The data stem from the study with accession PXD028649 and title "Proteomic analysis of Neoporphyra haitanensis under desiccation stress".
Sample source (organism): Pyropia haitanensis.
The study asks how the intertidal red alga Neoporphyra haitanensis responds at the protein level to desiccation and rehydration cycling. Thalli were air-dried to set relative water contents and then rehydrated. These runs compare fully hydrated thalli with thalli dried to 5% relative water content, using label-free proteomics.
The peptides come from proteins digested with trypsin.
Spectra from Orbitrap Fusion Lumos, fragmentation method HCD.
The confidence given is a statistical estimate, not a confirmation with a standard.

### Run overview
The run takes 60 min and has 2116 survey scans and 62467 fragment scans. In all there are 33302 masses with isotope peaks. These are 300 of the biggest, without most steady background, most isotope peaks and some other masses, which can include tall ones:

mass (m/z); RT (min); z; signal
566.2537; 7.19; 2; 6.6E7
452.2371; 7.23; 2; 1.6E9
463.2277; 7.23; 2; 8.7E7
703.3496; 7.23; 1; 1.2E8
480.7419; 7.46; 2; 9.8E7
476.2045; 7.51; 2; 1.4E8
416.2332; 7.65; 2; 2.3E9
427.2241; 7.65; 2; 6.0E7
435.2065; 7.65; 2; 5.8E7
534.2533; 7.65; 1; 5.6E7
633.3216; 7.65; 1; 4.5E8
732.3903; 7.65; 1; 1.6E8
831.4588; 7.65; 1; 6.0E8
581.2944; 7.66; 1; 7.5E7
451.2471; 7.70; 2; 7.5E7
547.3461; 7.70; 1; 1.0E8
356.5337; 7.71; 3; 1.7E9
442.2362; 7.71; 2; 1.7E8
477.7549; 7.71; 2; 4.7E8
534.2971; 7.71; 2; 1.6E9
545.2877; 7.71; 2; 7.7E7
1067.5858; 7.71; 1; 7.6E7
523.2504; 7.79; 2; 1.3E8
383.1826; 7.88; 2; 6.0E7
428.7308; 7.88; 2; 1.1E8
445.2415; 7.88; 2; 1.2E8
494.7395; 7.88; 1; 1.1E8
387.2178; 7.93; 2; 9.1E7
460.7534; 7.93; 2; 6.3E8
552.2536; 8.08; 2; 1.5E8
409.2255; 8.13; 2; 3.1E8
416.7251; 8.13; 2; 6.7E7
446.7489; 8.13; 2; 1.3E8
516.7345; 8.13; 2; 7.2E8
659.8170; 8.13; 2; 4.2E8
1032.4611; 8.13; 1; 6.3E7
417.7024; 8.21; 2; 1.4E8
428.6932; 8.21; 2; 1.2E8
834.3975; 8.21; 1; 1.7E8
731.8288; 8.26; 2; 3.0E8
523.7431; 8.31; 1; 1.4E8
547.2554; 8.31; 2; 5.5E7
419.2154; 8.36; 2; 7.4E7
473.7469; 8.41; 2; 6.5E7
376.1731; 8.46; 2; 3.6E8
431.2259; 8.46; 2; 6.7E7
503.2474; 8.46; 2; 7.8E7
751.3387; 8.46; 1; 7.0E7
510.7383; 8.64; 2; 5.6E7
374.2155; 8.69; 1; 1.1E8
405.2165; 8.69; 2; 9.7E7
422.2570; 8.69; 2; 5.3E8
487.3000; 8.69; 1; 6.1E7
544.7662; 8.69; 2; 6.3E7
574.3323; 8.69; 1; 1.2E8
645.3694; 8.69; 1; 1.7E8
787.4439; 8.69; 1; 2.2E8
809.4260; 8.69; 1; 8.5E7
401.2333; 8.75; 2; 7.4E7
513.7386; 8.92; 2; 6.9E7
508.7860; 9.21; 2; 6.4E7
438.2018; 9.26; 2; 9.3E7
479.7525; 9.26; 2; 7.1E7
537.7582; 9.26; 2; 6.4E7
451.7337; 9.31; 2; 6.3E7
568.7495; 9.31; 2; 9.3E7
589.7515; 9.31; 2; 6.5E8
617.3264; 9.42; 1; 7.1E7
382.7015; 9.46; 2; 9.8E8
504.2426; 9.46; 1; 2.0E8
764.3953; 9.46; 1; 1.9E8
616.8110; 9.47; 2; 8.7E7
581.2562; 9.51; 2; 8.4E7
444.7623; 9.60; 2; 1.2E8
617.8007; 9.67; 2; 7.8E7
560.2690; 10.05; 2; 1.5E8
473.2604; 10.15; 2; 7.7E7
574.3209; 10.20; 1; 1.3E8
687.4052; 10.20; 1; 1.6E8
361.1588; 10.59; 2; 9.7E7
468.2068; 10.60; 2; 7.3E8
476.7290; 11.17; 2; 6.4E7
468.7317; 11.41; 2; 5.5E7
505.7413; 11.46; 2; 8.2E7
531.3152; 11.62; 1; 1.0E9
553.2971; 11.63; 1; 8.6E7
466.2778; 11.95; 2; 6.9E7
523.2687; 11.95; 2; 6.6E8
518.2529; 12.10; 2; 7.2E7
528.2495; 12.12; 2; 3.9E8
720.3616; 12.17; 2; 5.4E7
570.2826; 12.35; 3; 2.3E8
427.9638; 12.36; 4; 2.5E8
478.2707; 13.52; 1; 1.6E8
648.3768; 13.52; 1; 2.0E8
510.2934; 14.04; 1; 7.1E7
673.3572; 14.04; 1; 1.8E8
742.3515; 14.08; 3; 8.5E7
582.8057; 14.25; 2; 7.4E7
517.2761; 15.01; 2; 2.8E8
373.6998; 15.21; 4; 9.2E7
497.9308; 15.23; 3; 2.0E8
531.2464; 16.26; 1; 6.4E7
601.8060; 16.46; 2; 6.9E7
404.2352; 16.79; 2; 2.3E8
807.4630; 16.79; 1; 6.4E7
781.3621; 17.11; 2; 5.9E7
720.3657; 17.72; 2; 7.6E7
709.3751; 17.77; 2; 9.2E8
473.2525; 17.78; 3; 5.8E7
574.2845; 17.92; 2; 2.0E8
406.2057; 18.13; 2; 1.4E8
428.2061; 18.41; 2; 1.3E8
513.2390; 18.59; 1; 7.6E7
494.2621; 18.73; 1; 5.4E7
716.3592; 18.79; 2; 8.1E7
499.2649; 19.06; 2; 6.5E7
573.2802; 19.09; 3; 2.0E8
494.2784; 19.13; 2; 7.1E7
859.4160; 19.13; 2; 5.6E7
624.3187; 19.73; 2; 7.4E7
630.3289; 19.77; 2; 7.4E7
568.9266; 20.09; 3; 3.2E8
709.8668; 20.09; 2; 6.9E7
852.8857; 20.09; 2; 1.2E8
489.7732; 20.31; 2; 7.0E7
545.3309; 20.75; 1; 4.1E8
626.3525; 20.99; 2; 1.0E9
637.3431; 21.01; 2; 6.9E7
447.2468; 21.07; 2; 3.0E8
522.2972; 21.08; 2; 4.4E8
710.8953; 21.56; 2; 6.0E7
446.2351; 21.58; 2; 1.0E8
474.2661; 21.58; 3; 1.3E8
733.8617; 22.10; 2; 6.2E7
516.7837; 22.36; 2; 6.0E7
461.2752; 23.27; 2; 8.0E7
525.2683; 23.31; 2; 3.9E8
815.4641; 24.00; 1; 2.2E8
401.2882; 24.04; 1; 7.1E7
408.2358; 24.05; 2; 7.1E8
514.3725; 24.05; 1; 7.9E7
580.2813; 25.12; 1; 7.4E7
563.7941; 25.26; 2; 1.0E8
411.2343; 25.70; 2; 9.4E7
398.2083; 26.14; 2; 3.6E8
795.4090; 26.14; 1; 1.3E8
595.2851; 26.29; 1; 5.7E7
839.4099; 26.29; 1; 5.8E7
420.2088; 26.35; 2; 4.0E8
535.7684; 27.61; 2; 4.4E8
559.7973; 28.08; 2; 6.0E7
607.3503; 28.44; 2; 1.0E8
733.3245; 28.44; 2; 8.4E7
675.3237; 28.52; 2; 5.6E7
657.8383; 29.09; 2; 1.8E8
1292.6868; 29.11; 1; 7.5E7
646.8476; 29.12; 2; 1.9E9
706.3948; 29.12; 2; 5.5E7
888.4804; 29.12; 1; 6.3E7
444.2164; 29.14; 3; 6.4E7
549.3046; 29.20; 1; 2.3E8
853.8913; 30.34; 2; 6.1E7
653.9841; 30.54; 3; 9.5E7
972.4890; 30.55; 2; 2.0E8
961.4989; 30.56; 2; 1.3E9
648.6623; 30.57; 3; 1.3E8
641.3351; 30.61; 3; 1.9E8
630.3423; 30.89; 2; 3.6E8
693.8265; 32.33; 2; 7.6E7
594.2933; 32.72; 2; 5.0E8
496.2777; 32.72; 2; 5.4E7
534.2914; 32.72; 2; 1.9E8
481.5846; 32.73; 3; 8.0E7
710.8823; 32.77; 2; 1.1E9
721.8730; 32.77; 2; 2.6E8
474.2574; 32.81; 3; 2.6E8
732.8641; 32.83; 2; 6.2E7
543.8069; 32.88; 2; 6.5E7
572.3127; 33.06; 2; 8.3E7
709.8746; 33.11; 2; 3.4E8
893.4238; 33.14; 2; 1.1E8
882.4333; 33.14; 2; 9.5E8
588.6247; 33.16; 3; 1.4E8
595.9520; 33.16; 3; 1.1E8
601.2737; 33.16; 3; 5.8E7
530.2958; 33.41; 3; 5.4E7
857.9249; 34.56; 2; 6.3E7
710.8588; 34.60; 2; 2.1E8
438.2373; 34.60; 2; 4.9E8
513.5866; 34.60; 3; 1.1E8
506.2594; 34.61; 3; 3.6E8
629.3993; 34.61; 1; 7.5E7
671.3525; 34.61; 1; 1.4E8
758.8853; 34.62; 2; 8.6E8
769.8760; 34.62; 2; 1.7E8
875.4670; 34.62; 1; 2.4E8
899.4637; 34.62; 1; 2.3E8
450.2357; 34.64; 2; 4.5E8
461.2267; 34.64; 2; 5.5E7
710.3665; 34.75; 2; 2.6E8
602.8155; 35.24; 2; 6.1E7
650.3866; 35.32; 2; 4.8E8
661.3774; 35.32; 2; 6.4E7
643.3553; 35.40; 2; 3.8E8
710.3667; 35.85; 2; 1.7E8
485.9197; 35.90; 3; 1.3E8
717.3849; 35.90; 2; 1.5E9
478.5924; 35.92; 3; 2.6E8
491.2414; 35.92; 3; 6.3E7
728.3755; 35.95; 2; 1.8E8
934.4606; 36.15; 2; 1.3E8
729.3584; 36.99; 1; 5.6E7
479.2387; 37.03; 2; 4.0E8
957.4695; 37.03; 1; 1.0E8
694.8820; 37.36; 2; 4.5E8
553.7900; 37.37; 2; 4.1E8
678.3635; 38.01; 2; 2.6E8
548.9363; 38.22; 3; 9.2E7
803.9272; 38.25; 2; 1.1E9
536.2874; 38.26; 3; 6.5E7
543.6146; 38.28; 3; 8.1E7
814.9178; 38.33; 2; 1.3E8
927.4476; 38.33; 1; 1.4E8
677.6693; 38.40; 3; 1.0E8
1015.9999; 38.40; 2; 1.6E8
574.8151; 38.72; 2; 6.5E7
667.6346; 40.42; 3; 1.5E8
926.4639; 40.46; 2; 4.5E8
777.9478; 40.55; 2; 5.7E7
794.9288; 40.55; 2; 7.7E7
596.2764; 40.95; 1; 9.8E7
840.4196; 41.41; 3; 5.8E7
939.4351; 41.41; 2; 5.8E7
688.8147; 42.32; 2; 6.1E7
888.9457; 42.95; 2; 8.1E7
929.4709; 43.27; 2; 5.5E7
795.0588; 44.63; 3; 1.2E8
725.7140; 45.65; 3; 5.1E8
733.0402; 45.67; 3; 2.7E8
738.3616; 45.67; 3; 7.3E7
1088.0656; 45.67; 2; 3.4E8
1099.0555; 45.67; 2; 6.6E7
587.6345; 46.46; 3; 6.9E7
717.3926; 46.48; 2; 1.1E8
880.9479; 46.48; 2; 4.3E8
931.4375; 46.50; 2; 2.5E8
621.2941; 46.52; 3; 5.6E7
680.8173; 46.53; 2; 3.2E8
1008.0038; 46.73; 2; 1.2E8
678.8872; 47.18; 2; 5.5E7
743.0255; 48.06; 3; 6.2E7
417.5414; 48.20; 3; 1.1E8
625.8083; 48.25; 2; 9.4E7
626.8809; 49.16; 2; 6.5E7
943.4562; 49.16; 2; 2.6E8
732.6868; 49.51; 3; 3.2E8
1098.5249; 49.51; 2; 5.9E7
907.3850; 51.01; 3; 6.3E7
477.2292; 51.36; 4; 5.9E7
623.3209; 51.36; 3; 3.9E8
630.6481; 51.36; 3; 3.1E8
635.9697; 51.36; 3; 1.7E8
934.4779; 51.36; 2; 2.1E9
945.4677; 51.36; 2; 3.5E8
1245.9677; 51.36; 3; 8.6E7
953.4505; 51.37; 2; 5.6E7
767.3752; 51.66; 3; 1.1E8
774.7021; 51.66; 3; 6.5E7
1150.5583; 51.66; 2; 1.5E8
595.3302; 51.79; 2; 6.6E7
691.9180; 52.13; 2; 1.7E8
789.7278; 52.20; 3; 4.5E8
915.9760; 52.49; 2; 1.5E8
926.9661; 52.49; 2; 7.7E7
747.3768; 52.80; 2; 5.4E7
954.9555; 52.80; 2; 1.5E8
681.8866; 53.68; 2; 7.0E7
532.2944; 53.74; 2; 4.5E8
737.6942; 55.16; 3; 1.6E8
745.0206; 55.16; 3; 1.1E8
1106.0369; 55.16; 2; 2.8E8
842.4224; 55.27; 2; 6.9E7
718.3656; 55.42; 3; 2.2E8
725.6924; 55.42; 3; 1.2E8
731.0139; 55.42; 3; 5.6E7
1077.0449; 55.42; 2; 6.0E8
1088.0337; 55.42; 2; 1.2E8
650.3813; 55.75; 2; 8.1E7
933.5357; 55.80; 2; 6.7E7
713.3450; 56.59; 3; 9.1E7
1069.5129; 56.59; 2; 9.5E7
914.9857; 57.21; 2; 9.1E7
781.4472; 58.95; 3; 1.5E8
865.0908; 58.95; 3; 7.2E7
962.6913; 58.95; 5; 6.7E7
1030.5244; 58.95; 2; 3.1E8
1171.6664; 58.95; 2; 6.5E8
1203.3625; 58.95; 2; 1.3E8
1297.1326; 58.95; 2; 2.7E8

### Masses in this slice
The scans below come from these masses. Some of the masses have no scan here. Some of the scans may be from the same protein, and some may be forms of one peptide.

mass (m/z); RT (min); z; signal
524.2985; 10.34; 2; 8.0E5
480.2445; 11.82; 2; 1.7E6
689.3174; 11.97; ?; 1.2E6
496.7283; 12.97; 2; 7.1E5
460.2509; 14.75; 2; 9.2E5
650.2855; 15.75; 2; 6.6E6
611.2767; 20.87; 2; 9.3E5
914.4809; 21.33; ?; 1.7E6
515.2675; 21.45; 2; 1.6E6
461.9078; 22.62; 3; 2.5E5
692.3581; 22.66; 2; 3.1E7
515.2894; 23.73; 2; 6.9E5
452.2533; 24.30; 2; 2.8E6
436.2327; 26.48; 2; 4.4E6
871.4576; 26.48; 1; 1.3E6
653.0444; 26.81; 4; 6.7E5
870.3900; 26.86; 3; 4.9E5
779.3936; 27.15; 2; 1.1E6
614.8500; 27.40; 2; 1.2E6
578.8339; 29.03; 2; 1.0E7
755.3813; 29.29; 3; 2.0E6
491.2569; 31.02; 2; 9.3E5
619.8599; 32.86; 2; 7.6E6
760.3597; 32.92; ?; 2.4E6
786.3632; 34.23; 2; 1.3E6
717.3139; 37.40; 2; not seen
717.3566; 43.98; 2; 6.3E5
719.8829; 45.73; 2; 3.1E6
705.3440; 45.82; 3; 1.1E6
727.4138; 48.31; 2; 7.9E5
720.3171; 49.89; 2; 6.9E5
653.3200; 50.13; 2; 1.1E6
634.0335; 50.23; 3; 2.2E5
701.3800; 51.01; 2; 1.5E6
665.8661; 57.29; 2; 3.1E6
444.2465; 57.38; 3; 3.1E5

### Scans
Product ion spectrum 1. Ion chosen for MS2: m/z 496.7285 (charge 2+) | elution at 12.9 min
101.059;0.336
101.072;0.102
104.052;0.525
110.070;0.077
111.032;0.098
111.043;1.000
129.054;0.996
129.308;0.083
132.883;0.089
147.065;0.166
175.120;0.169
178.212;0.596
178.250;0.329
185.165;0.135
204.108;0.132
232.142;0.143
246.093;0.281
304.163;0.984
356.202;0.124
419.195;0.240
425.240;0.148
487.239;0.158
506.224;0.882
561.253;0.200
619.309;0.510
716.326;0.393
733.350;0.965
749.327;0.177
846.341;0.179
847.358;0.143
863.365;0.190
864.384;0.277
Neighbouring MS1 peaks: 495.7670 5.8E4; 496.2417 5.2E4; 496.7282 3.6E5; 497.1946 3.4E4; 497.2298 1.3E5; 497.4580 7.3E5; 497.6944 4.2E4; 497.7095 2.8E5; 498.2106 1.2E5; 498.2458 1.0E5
Rank 1: GAMNLSDER (almost certain)
Peak labels:
101.07,a2
104.05,imm M
175.12,y1
246.09,int(MN)
304.16,y2
419.20,y3
487.24,b5
506.22,y4
619.31,y5
716.33,y6-NH3
733.35,y6
847.36,y7-NH3
864.38,y7

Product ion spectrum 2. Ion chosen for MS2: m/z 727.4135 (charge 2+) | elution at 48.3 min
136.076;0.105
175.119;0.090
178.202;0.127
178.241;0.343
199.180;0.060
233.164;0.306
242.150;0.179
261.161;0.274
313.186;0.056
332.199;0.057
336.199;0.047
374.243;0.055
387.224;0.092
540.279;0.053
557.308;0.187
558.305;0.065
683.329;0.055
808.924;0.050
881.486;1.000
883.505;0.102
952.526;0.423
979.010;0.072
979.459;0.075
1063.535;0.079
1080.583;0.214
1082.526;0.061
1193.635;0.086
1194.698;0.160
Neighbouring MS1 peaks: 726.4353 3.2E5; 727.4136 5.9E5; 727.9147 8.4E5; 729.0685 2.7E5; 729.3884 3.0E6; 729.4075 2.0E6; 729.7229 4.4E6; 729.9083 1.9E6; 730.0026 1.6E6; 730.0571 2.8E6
Rank 1: FLLQAPNLPEGVR (almost certain)
Peak labels:
175.12,y1
233.16,a2
242.15,int(LQ)
261.16,b2
313.19,int(LQA)
374.24,b3
540.28,y5-NH3
557.31,y5
881.49,y8
952.53,y9
1080.58,y10

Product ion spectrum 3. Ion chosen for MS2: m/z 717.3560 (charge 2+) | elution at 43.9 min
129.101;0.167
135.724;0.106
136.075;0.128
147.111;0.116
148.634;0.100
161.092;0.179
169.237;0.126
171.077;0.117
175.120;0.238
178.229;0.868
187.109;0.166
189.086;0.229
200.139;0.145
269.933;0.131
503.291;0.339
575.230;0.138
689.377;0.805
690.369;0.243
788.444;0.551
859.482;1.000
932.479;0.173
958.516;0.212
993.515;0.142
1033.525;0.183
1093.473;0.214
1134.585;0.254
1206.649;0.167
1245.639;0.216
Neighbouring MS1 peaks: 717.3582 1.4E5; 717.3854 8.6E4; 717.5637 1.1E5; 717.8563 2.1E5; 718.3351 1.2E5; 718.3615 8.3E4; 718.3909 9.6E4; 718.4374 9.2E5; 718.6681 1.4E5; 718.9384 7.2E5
Rank 1: TSGDDVAVWASGLR (highly likely)
Peak labels:
161.09,a2
171.08,b2-H2O
175.12,y1
189.09,b2
503.29,y5
575.23,b6
689.38,y6
788.44,y7
859.48,y8
1245.64,y12

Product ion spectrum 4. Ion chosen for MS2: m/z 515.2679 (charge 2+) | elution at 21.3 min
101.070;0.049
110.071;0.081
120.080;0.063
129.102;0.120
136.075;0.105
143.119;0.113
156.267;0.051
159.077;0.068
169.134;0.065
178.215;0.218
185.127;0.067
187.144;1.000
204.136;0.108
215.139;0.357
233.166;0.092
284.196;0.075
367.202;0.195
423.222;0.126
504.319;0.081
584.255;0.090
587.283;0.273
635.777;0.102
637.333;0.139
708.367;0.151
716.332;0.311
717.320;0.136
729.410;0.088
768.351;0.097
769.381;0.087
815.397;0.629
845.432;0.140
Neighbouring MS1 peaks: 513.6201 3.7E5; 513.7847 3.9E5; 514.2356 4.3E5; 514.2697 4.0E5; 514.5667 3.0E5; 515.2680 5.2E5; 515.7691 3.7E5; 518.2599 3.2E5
Rank 1: TLVEGYYGK (almost certain)
Peak labels:
129.10,y1-H2O
136.08,imm Y
187.14,a2
204.14,y2
215.14,b2
367.20,y3
587.28,y5
716.33,y6
815.40,y7

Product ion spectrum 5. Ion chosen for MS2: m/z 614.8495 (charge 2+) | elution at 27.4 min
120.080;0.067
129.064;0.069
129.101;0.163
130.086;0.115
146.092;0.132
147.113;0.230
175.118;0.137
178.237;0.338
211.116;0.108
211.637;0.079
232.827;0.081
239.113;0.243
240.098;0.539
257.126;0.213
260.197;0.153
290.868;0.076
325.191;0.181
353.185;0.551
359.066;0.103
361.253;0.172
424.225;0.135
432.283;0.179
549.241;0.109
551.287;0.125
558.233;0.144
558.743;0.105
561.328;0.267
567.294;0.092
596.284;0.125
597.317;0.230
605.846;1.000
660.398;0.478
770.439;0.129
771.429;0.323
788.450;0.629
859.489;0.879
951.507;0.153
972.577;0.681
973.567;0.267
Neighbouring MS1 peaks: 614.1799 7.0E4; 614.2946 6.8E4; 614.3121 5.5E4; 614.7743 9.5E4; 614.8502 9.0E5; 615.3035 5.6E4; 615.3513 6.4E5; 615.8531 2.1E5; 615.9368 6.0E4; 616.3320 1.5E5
Rank 1: QQLAQVEATLK (almost certain)
Peak labels:
129.10,y1-H2O
130.09,y1-NH3
147.11,y1
239.11,b2-H2O
240.10,b2-NH3
257.13,b2
260.20,y2
353.19,b3-NH3
424.23,b4-NH3
432.28,y4
551.29,b5-H2O
561.33,y5
605.85,precursor-H2O²⁺
660.40,y6
770.44,y7-H2O
771.43,y7-NH3
788.45,y7
859.49,y8
951.51,b9-H2O
972.58,y9

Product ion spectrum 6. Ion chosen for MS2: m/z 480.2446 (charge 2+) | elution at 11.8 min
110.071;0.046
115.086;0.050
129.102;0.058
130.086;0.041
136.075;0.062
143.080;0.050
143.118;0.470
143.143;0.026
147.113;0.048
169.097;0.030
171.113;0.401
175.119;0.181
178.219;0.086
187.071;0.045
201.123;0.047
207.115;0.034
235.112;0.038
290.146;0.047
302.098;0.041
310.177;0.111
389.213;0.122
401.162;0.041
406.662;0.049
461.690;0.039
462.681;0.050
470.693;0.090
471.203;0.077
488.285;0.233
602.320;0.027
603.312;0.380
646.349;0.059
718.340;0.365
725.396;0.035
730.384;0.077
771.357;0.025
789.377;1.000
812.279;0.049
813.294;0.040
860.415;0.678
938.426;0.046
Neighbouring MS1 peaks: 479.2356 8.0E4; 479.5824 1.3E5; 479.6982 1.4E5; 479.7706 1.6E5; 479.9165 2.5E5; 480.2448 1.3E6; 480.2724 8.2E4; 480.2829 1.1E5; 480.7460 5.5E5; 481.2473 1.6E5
Rank 1: VAADDVVDR (almost certain)
Peak labels:
115.09,int(AA-CO)
143.08,int(AA)
143.12,a2
171.11,b2
175.12,y1
187.07,int(AD)
290.15,y2
302.10,int(ADD)
389.21,y3
488.29,y4
603.31,y5
718.34,y6
789.38,y7
860.42,y8

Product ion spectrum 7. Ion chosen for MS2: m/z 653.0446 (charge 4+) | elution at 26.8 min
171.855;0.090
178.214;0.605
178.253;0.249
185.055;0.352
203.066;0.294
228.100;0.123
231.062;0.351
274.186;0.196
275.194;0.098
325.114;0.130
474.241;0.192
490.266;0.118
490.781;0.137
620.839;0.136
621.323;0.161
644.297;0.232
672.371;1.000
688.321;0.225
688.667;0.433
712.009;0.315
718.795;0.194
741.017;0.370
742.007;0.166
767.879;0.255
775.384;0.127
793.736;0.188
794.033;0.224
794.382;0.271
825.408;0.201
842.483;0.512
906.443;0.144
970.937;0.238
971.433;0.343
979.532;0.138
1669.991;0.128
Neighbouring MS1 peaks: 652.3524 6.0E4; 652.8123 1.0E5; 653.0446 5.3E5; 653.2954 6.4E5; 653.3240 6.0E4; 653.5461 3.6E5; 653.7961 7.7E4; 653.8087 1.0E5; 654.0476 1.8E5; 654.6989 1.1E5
Rank 1: DDGTSAGGHYNPEDVDHGLPTAEVR (highly likely)
Peak labels:
203.07,a2
231.06,b2
274.19,y2
490.27,y9²⁺
672.37,y6
688.32,y19³⁺
712.01,y20³⁺
741.02,y21³⁺
767.88,y14²⁺
842.48,y8
906.44,y16²⁺
979.53,y9

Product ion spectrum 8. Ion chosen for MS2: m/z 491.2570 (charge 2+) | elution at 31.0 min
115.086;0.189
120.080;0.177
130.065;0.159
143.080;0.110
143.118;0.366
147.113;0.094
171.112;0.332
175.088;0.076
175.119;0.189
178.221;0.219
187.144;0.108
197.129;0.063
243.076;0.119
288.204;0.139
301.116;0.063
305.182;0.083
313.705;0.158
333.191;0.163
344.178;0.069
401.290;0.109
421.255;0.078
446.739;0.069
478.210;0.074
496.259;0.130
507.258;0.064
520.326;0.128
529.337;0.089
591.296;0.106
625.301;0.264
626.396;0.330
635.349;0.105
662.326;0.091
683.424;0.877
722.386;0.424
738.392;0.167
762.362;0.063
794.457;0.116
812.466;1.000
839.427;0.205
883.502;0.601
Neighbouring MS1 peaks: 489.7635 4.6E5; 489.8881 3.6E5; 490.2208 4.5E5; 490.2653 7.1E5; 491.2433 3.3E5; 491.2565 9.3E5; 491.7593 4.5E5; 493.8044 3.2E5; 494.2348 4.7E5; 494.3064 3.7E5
Rank 1: AATLEYWK (almost certain)
Peak labels:
115.09,a2
143.08,b2
147.11,y1
333.19,y2
446.74,y7-H2O²⁺
496.26,y3
625.30,y4
738.39,y5
839.43,y6

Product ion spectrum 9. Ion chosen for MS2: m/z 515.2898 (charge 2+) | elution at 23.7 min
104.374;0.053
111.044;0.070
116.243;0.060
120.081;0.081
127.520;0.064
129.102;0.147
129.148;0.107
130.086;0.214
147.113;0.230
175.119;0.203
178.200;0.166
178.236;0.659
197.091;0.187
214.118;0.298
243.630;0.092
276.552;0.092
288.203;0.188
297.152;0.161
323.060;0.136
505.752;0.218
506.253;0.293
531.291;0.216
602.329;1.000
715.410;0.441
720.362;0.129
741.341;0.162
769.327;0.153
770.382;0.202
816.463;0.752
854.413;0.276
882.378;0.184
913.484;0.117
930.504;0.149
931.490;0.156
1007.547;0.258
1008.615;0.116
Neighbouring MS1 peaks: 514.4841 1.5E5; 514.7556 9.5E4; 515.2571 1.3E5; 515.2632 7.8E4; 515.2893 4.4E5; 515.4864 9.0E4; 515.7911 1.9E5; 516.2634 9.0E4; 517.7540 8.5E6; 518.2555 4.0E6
Rank 1: VNTLANELR (almost certain)
Peak labels:
175.12,y1
197.09,b2-NH3
214.12,b2
288.20,y2
297.15,b3-H2O
531.29,y4
602.33,y5
715.41,y6
816.46,y7
913.48,y8-NH3
930.50,y8

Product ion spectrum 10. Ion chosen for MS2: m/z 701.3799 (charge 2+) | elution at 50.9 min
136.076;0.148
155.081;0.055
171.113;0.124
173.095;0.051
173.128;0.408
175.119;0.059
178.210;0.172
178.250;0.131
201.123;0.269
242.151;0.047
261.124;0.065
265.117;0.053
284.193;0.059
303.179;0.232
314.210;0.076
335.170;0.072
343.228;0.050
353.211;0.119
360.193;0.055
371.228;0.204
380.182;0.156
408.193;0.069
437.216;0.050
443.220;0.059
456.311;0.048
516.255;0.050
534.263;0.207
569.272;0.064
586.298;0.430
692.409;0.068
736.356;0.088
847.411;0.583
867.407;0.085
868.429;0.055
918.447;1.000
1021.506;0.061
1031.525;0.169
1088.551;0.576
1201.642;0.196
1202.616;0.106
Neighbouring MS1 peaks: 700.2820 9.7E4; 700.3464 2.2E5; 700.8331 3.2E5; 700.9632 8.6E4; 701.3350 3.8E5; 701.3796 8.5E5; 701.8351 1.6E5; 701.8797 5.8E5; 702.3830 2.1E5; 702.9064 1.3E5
Rank 1: SILGIAFNPADAGR (almost certain)
Peak labels:
171.11,int(LG)
173.13,a2
175.12,y1
201.12,b2
242.15,int(GIA)
303.18,y3
314.21,b3
371.23,b4
569.27,y6-NH3
586.30,y6
847.41,y8
918.45,y9
1031.53,y10
1088.55,y11
1201.64,y12

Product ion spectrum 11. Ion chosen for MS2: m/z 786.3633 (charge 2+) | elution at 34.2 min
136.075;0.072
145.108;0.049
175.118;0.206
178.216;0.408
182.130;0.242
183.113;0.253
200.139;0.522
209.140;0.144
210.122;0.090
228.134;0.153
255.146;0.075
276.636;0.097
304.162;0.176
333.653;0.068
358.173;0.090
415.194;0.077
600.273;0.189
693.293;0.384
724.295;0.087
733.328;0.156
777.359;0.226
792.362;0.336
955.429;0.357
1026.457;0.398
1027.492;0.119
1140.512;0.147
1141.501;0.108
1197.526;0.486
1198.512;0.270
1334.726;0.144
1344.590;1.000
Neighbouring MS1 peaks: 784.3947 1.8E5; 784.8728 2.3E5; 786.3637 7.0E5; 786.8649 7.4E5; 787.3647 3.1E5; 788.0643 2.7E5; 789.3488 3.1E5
Rank 1: QVFGNAYVMEEER (almost certain)
Peak labels:
136.08,imm Y
175.12,y1
200.14,a2
210.12,b2-H2O
228.13,b2
304.16,y2
358.17,b3-NH3
415.19,b4-NH3
600.27,b6-NH3
693.29,y5
777.36,precursor-H2O²⁺
792.36,y6
955.43,y7
1026.46,y8
1140.51,y9
1197.53,y10
1344.59,y11

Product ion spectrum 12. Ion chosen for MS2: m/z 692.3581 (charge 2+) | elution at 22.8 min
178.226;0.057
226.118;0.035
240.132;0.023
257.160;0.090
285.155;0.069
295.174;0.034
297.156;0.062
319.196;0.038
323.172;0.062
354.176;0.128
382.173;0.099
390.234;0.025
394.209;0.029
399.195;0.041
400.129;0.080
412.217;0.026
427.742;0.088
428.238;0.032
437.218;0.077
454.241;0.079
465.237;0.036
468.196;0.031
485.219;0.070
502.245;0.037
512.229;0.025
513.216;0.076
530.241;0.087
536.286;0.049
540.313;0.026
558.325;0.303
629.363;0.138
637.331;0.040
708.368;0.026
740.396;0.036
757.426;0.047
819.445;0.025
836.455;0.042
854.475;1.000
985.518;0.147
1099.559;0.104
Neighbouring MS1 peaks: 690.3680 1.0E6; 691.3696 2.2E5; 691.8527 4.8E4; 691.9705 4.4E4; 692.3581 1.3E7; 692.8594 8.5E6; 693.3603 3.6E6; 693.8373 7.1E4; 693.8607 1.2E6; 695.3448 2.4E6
Rank 1: GGGLNMPQAPAATAK (almost certain)
Peak labels:
226.12,int(PQ)
257.16,a4
285.16,b4
297.16,int(PQA)
319.20,y3
382.17,b5-NH3
390.23,y4
394.21,int(PQAP)
399.20,b5
412.22,int(PAATA)
427.74,y9²⁺
502.25,a6
512.23,b6-H2O
513.22,b6-NH3
530.24,b6
536.29,int(PQAPAA)
540.31,y6-H2O
558.33,y6
629.36,y7
740.40,y8-NH3
757.43,y8
836.46,y9-H2O
854.48,y9
985.52,y10
1099.56,y11

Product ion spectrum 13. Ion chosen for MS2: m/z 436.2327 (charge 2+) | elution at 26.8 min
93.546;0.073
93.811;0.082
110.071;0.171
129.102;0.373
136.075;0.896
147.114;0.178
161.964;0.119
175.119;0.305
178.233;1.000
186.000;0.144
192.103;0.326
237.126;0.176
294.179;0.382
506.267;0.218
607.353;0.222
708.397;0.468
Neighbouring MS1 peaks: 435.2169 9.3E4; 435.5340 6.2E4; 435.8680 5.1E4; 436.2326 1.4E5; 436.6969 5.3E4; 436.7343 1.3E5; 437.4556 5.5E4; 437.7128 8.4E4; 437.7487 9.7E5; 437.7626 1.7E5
Rank 1: YTELAFK (highly likely)
Peak labels:
129.10,y1-H2O
136.08,imm Y
147.11,y1
237.13,a2
294.18,y2
607.35,y5
708.40,y6

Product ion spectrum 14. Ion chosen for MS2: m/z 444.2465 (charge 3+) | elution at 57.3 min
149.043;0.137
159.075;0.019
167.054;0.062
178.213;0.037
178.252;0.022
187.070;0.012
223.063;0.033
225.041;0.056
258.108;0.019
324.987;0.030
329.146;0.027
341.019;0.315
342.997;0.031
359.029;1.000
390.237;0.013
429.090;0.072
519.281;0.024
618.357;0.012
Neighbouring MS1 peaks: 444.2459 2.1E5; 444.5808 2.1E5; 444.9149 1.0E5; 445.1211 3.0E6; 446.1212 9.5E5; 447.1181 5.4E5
Rank 1: DAAALISAVEAATK (highly likely)
Peak labels:
159.08,a2
187.07,b2
258.11,b3
329.15,b4
390.24,y4
519.28,y5
618.36,y6

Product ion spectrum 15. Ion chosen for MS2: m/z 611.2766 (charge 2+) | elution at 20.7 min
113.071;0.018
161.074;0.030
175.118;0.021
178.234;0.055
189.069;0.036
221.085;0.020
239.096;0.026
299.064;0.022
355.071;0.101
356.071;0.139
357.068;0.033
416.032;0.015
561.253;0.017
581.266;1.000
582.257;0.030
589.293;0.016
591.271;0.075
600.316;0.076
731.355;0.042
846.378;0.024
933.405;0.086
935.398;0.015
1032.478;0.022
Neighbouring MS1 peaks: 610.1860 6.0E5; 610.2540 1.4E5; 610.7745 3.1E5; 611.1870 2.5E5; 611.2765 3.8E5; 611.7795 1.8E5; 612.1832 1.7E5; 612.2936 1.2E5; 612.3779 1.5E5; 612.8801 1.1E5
Rank 1: none found

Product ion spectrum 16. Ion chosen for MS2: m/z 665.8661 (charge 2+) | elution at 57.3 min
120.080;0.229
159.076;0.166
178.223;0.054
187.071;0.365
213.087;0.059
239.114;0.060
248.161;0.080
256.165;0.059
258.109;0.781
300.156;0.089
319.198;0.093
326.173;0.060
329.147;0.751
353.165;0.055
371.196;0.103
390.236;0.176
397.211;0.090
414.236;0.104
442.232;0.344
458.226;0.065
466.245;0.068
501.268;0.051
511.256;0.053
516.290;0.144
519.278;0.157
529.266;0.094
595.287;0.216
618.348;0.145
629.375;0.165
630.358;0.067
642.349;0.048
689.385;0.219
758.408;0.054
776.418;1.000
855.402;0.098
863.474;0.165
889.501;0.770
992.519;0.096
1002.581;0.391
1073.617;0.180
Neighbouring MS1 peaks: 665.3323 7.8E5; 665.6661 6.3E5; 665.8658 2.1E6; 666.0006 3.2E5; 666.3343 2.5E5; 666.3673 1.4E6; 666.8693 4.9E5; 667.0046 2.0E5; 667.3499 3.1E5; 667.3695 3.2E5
The same neutral mass as scan 14, in a different charge state and at about the same time. Recurring here: that scan's b2, b3, b4, y4, y5 and y6.
Rank 1: DAAALISAVEAATK (almost certain)
Peak labels:
159.08,a2
187.07,b2
248.16,y2
256.17,int(AAL)
258.11,b3
300.16,int(AVE)
319.20,y3
329.15,b4
371.20,int(AVEA)
390.24,y4
414.24,a5
442.23,b5
501.27,y5-H2O
519.28,y5
618.35,y6
642.35,b7
689.39,y7
758.41,y8-H2O
776.42,y8
889.50,y9
1002.58,y10
1073.62,y11
Apparently also in the isolation window: THNLEPYFESFINNLR [z=3] - b2 239.11, b4 466.25, y4 516.29, b5 595.29, y5 629.38, b7 855.40, y7 863.47, y8 992.52

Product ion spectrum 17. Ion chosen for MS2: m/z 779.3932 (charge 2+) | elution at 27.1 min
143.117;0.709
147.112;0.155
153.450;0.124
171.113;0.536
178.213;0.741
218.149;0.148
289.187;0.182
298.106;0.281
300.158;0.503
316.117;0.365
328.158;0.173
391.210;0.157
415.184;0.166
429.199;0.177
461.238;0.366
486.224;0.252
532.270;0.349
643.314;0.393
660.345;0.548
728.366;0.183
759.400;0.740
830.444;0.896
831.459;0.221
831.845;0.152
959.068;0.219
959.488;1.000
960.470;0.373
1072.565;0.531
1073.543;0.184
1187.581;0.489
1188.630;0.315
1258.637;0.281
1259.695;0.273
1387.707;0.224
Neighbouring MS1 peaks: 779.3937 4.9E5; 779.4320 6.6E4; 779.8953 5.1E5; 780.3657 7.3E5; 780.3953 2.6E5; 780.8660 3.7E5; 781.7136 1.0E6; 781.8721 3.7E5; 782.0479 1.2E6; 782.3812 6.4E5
Rank 1: EVEADLAAVQAGDAAK (highly likely)
Peak labels:
147.11,y1
218.15,y2
289.19,y3
300.16,int(VEA)
415.18,int(VEAD)
429.20,b4
461.24,y5
532.27,y6
643.31,y7-NH3
759.40,y8
830.44,y9

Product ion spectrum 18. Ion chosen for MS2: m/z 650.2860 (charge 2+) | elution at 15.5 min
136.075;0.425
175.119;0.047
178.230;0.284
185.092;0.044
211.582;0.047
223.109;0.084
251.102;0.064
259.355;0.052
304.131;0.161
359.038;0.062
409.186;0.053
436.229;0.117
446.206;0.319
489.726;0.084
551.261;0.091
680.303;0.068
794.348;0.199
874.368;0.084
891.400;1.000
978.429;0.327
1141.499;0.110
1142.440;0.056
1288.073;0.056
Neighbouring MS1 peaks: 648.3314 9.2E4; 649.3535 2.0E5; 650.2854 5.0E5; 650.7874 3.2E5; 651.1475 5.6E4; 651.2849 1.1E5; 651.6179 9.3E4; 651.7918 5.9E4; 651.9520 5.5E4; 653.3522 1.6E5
Rank 1: GTYSPNEDFNR (almost certain)
Peak labels:
136.08,imm Y
175.12,y1
185.09,int(SP)
223.11,int(YS-CO)
251.10,int(YS)
304.13,b3-H2O
436.23,y3
446.21,y7²⁺
489.73,y8²⁺
551.26,y4
680.30,y5
794.35,y6
874.37,y7-NH3
891.40,y7
978.43,y8
1141.50,y9

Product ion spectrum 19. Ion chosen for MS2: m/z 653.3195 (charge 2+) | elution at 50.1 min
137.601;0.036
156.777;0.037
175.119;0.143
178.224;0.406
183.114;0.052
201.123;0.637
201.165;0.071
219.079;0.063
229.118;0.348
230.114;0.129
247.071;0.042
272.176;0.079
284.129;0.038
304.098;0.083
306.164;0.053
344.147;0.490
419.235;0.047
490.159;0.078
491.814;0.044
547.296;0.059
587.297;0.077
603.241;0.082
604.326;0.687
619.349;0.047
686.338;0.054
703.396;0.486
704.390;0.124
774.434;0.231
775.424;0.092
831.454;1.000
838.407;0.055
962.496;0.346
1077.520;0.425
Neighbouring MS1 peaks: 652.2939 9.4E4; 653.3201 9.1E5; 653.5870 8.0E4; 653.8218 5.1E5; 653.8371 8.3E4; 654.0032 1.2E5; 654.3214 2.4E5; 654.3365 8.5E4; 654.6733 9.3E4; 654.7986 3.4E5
Rank 1: DLDMGAVGQLMR (almost certain)
Peak labels:
175.12,y1
201.12,a2
229.12,b2
304.10,int(DMG)
306.16,y2
344.15,b3
587.30,y5-NH3
603.24,b6
604.33,y5
703.40,y6
774.43,y7
831.45,y8
962.50,y9
1077.52,y10

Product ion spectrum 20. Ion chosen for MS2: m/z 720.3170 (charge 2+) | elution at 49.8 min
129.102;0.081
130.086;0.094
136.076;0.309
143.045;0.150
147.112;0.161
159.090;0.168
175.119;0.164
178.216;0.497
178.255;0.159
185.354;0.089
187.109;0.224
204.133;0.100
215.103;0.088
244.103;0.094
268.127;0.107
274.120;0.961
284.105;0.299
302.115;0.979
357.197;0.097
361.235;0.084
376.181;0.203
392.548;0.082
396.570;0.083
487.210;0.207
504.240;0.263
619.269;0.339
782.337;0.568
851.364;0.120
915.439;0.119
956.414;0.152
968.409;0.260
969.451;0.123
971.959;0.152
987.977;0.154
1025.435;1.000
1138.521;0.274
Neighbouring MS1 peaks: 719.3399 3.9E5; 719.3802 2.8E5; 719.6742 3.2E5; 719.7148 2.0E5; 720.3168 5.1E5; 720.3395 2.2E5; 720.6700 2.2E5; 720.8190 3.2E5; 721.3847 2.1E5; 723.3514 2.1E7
Rank 1: DWLGWYDQGDGK (almost certain)
Peak labels:
129.10,y1-H2O
130.09,y1-NH3
136.08,imm Y
147.11,y1
159.09,imm W
187.11,y2-NH3
204.13,y2
274.12,a2
284.11,b2-H2O
302.12,b2
376.18,y4
487.21,y5-NH3
504.24,y5
619.27,y6
782.34,y7
968.41,y8
1025.44,y9
1138.52,y10

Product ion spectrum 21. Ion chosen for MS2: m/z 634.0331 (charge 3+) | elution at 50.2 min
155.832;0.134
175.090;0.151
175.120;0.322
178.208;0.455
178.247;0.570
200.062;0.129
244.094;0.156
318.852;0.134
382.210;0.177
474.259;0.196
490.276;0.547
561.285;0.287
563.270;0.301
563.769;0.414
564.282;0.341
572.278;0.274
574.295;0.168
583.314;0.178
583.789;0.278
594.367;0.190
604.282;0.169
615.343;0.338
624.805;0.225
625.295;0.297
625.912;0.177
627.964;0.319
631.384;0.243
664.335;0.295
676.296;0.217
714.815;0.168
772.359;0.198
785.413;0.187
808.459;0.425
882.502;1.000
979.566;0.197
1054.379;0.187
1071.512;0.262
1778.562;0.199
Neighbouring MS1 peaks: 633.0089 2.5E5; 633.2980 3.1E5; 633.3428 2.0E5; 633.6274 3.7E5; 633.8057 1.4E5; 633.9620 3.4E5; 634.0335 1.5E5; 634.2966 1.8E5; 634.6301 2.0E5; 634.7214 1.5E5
Rank 1: VPANVIVDLPPGAVFVHR (highly likely)
Peak labels:
175.12,y1
382.21,b4
490.28,y9²⁺
594.37,b6
808.46,b8
882.50,y8
979.57,y9

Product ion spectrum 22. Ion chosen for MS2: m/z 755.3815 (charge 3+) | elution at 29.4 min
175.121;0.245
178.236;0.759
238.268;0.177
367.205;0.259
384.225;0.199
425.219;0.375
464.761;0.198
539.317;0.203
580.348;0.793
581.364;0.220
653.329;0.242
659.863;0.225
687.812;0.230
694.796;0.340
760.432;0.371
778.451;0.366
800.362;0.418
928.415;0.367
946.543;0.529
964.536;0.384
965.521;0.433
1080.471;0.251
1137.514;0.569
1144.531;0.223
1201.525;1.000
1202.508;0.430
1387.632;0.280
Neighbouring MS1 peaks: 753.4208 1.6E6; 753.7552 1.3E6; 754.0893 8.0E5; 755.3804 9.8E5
Rank 1: KPSAPVPTVSVGDTQM(+15.99)DIYSR (almost certain)
Peak labels:
175.12,y1
367.21,b4-NH3
384.23,b4
425.22,y3
580.35,b6
653.33,y5
659.86,b14-H2O²⁺
760.43,b8-H2O
778.45,b8
800.36,y6
928.42,y7
946.54,b10-H2O
964.54,b10
1201.53,y10
1387.63,y12

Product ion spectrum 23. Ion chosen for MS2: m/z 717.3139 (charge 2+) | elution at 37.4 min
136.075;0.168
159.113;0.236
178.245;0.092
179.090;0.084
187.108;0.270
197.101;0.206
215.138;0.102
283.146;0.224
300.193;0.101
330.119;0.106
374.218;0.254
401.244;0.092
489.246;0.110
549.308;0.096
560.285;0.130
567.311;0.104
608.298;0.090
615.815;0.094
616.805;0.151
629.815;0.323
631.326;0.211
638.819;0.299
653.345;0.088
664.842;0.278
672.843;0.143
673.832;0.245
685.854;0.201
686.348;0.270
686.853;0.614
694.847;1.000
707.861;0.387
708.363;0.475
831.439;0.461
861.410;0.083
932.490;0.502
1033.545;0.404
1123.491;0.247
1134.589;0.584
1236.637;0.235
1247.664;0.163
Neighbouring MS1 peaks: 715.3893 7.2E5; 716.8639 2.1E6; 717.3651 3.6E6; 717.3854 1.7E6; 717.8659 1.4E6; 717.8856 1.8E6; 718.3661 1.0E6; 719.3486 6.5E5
Rank 1: FYDFDQIQDDK (about even)
Peak labels:
136.08,imm Y
283.15,a2
861.41,y7
1123.49,y9

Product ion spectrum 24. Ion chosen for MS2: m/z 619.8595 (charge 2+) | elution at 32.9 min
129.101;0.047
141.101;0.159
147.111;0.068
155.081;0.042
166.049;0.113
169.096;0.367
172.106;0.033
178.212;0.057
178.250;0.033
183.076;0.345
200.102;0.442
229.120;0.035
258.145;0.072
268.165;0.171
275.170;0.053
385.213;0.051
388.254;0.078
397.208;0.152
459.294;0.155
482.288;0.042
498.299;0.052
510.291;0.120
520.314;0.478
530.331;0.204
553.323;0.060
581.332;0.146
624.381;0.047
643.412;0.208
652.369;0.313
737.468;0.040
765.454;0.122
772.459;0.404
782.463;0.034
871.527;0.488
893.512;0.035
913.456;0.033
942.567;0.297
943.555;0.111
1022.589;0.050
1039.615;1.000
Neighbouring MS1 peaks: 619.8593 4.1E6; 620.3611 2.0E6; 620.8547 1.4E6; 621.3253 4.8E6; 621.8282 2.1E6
Rank 1: no peptide assigned

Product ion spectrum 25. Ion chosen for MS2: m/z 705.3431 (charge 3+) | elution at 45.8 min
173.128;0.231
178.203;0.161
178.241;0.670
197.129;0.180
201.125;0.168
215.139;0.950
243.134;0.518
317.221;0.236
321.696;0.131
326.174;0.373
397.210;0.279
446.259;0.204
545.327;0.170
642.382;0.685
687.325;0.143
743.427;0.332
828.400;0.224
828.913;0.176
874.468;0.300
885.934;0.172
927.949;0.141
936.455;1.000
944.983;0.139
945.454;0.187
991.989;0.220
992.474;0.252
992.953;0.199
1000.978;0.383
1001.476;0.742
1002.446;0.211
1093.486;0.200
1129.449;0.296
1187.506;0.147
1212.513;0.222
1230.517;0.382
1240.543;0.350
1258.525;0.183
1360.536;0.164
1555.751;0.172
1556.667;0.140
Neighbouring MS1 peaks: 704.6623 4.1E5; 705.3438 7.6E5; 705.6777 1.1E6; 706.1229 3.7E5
Rank 1: IETDTDRDFFMTPVEAVK (almost certain)
Peak labels:
197.13,int(PV)
215.14,a2
243.13,b2
317.22,y3
321.70,y6²⁺
326.17,b3-H2O
397.21,int(PVEA)
446.26,y4
545.33,y5
642.38,y6
743.43,y7
828.40,y14²⁺
874.47,y8
885.93,y15²⁺
927.95,y16-NH3²⁺
936.46,y16²⁺
1000.98,y17²⁺
1001.48,y17²⁺ M+1
1093.49,b9
1240.54,b10

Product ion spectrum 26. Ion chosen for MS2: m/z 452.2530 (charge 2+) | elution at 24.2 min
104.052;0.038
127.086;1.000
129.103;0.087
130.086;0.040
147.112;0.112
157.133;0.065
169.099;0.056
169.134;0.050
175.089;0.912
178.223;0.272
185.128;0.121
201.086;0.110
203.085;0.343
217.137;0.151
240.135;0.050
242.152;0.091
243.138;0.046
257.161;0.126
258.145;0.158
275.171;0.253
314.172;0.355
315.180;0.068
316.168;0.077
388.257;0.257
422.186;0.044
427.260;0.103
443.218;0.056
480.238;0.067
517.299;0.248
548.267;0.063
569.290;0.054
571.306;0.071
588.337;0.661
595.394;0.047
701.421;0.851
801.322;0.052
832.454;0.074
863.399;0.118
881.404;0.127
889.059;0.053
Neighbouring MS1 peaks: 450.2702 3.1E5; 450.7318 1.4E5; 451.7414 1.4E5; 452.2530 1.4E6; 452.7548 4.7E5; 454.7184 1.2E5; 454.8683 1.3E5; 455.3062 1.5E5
Rank 1: AMLAELQK (almost certain)
Peak labels:
104.05,imm M
129.10,y1-H2O
130.09,y1-NH3
147.11,y1
157.13,int(LA-CO)
175.09,a2
185.13,int(LA)
201.09,int(AE)
203.09,b2
257.16,y2-H2O
258.15,y2-NH3
275.17,y2
314.17,int(LAE)
316.17,b3
388.26,y3
517.30,y4
571.31,y5-NH3
588.34,y5
701.42,y6
832.45,y7

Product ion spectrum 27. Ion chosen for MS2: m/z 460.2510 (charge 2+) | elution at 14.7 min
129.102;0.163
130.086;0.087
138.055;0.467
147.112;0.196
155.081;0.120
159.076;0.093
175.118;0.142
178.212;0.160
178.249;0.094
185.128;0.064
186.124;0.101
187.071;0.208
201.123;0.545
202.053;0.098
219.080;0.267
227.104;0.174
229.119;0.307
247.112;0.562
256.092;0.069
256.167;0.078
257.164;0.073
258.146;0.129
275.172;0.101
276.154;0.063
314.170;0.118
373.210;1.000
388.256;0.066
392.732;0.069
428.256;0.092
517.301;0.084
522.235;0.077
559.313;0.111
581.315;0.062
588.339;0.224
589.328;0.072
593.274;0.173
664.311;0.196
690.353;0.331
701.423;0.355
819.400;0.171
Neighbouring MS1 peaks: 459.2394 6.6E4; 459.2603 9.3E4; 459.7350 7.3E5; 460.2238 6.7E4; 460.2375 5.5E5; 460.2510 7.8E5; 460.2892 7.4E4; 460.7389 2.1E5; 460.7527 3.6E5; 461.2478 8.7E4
Relative to scan 26, the neutral mass is about 16.00 Da heavier. Recurring here: that scan's y1, y2, y3, y4, y5 and y6. Shifted by that mass: scan 26's b2 to 219.08.
Rank 1: AM(+15.99)LAELQK (almost certain)
Peak labels:
129.10,y1-H2O
130.09,y1-NH3
147.11,y1
155.08,b2-CH4SO
219.08,b2
257.16,y2-H2O
258.15,y2-NH3
275.17,y2
388.26,y3
517.30,y4
588.34,y5
701.42,y6

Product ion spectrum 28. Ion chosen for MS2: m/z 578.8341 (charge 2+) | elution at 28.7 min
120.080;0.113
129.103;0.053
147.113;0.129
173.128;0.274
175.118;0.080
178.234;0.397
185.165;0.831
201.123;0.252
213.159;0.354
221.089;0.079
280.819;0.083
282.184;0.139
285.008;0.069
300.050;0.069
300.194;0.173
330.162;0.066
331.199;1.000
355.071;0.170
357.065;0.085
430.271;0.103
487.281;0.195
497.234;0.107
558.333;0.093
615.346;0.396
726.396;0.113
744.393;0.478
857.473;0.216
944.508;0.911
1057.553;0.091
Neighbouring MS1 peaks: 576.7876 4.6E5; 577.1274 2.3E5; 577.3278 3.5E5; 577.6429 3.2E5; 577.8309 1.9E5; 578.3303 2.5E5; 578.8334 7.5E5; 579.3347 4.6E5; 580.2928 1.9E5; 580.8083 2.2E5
Rank 1: VLSLEGAGVPSK (almost certain)
Peak labels:
129.10,y1-H2O
147.11,y1
173.13,int(LS-CO)
185.17,a2
201.12,int(LS)
213.16,b2
282.18,b3-H2O
300.19,b3
331.20,y3
430.27,y4
487.28,y5
558.33,y6
615.35,y7
744.39,y8
857.47,y9
944.51,y10

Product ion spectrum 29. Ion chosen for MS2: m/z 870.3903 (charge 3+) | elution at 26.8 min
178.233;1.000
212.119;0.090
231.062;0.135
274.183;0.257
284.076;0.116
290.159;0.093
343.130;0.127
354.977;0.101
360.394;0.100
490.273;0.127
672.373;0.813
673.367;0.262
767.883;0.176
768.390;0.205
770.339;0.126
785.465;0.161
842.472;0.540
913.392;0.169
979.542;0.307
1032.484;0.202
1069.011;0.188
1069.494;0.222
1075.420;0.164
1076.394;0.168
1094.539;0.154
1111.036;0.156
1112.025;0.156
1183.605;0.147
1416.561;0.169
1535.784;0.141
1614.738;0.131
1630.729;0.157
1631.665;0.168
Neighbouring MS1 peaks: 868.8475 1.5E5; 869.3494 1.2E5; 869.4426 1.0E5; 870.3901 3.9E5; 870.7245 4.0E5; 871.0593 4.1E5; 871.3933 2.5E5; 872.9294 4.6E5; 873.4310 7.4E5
Same neutral mass as scan 7, at another charge and at about the same time. Shared peaks include scan 7's b2, y2, y6, y8, y9, y9²⁺ and y14²⁺.
Rank 1: DDGTSAGGHYNPEDVDHGLPTAEVR (highly likely)
Peak labels:
231.06,b2
274.18,y2
490.27,y9²⁺
672.37,y6
767.88,y14²⁺
768.39,y14²⁺ M+1
785.47,y7
842.47,y8
979.54,y9
1075.42,b11
1094.54,y10
1111.04,y21²⁺
1416.56,b14

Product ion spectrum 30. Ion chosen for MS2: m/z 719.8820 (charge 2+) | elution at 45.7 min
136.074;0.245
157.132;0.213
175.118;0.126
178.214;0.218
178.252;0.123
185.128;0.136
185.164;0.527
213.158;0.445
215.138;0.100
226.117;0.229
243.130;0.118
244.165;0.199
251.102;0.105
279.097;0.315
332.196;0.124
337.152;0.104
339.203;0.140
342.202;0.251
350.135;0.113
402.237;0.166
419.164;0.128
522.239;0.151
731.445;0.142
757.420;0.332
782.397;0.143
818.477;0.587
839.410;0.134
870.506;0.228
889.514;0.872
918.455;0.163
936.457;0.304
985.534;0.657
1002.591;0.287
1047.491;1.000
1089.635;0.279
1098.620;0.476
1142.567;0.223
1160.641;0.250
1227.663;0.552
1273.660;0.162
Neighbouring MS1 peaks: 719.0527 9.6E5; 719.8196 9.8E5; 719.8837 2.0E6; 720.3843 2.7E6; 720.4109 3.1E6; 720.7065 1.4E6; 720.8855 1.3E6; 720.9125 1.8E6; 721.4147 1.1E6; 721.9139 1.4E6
Rank 1: YDASLASTLQTLR (almost certain)
Peak labels:
136.07,imm Y
175.12,y1
251.10,a2
279.10,b2
350.14,b3
419.16,b4-H2O
731.45,y6
818.48,y7
889.51,y8
1002.59,y9
1089.64,y10
1160.64,y11

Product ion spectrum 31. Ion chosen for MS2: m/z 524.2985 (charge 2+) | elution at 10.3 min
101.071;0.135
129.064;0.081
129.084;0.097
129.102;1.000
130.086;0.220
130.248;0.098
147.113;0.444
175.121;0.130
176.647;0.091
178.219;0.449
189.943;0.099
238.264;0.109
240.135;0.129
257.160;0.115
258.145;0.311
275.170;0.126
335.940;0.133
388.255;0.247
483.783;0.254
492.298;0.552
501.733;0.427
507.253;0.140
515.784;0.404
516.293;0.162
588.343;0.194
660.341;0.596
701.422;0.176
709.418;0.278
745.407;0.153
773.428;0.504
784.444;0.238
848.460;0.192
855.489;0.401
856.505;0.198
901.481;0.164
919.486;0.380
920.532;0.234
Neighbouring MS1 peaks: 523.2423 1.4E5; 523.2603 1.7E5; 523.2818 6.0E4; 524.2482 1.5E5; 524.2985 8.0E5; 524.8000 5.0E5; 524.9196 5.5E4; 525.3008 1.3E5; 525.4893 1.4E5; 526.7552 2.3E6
Compared with scan 27, the neutral mass is about 128.10 Da heavier. The peaks in common include that scan's y1, y2, y3, y5 and y6.
Rank 1: KAM(+15.99)LAELQK (almost certain)
Peak labels:
101.07,imm Q
129.10,y1-H2O
130.09,y1-NH3
147.11,y1
257.16,y2-H2O
258.15,y2-NH3
275.17,y2
388.26,y3
492.30,precursor-CH4SO²⁺
515.78,precursor-NH3²⁺
588.34,y5
660.34,b6
701.42,y6
773.43,b7
848.46,y7
855.49,y8-CH4SO
901.48,b8
919.49,y8

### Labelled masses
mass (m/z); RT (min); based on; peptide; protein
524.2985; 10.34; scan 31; KAM(+15.99)LAELQK; Uncharacterized protein (A0ACC3BIB0)
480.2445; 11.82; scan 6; VAADDVVDR; Uncharacterized protein (A0ACC3BXU6)
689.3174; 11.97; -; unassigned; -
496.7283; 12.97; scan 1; GAMNLSDER; pbsA
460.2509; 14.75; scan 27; AM(+15.99)LAELQK; Uncharacterized protein (A0ACC3BIB0)
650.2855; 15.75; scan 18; GTYSPNEDFNR; Uncharacterized protein (A0ACC3BIB0)
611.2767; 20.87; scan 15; unassigned; -
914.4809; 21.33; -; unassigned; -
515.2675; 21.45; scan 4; TLVEGYYGK; Uncharacterized protein (A0ACC3BXJ3)
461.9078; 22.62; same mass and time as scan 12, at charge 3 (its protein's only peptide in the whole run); GGGLNMPQAPAATAK; Uncharacterized protein (A0ACC3CD66) (rests on one peptide)
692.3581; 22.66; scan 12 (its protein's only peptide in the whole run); GGGLNMPQAPAATAK; Uncharacterized protein (A0ACC3CD66) (rests on one peptide)
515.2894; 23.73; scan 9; VNTLANELR; pbsA
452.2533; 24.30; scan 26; AMLAELQK; Uncharacterized protein (A0ACC3BIB0)
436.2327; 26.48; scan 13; YTELAFK; Uncharacterized protein (A0ACC3BIB0)
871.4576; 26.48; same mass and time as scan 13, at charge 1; YTELAFK; Uncharacterized protein (A0ACC3BIB0)
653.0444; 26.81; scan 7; DDGTSAGGHYNPEDVDHGLPTAEVR; Cu-Zn superoxide dismutase (K7WG90)
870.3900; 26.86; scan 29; DDGTSAGGHYNPEDVDHGLPTAEVR; Cu-Zn superoxide dismutase (K7WG90)
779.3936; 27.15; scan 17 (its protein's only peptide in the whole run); EVEADLAAVQAGDAAK; Uncharacterized protein (A0ACC3CD53) (rests on one peptide)
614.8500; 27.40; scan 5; QQLAQVEATLK; Uncharacterized protein (A0ACC3BKS4)
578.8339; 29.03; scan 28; VLSLEGAGVPSK; Uncharacterized protein (A0ACC3BIB0)
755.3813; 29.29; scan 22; KPSAPVPTVSVGDTQM(+15.99)DIYSR; Uncharacterized protein (A0ACC3C4E2)
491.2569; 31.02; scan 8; AATLEYWK; Uncharacterized protein (A0ACC3BXJ3)
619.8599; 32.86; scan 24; unassigned; -
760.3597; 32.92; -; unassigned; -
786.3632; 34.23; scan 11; QVFGNAYVMEEER; Uncharacterized protein (A0ACC3BIB0)
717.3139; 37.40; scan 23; FYDFDQIQDDK (uncertain); pbsA, if the peptide is right
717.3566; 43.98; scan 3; TSGDDVAVWASGLR; Uncharacterized protein (A0ACC3BZW3)
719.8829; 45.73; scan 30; YDASLASTLQTLR; Uncharacterized protein (A0ACC3BKS4)
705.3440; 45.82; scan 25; IETDTDRDFFMTPVEAVK; Uncharacterized protein (A0ACC3C4E2)
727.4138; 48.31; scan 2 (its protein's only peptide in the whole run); FLLQAPNLPEGVR; Uncharacterized protein (A0ACC3CGG7) (rests on one peptide)
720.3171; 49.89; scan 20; DWLGWYDQGDGK; Uncharacterized protein (A0ACC3BXJ3)
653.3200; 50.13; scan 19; DLDMGAVGQLMR; Uncharacterized protein (A0ACC3BXJ3)
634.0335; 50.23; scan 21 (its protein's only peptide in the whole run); VPANVIVDLPPGAVFVHR; Uncharacterized protein (A0ACC3C499) (rests on one peptide)
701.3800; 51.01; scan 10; SILGIAFNPADAGR; Uncharacterized protein (A0ACC3BZW3)
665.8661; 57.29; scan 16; DAAALISAVEAATK; Uncharacterized protein (A0ACC3C6G3)
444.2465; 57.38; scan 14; DAAALISAVEAATK; Uncharacterized protein (A0ACC3C6G3)

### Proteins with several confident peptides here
- Scans 1 and 9: 2 peptides of Heme oxygenase (pbsA, M9PR65, Pyropia haitanensis). These scans cover residues 2-10 and 144-152 of its 238 residues. Scan 23 may belong here too.
- Scans 3 and 10: 2 peptides of Uncharacterized protein (I4F81_005970, A0ACC3BZW3, Pyropia yezoensis). These scans cover residues 1172-1185 and 1316-1329 of its 1609 residues.
- Scans 4, 8, 19 and 20: 4 peptides of Uncharacterized protein (I4F81_005190, A0ACC3BXJ3, Pyropia yezoensis). These scans cover residues 224-231, 233-244, 378-386 and 401-412 of its 629 residues.
- Scans 5 and 30: 2 peptides of Uncharacterized protein (I4F81_001126, A0ACC3BKS4, Pyropia yezoensis). These scans cover residues 271-281 and 427-439 of its 590 residues.
- Scans 11, 13, 18, 26, 27, 28 and 31: 6 peptides of Uncharacterized protein (I4F81_000129, A0ACC3BIB0, Pyropia yezoensis). These scans cover residues 147-159, 202-208, 262-272, 302-313 and 406-414 of its 423 residues.
- Scans 22 and 25: 2 peptides of Uncharacterized protein (I4F81_007564, A0ACC3C4E2, Pyropia yezoensis). These scans cover residues 58-78 and 220-237 of its 257 residues.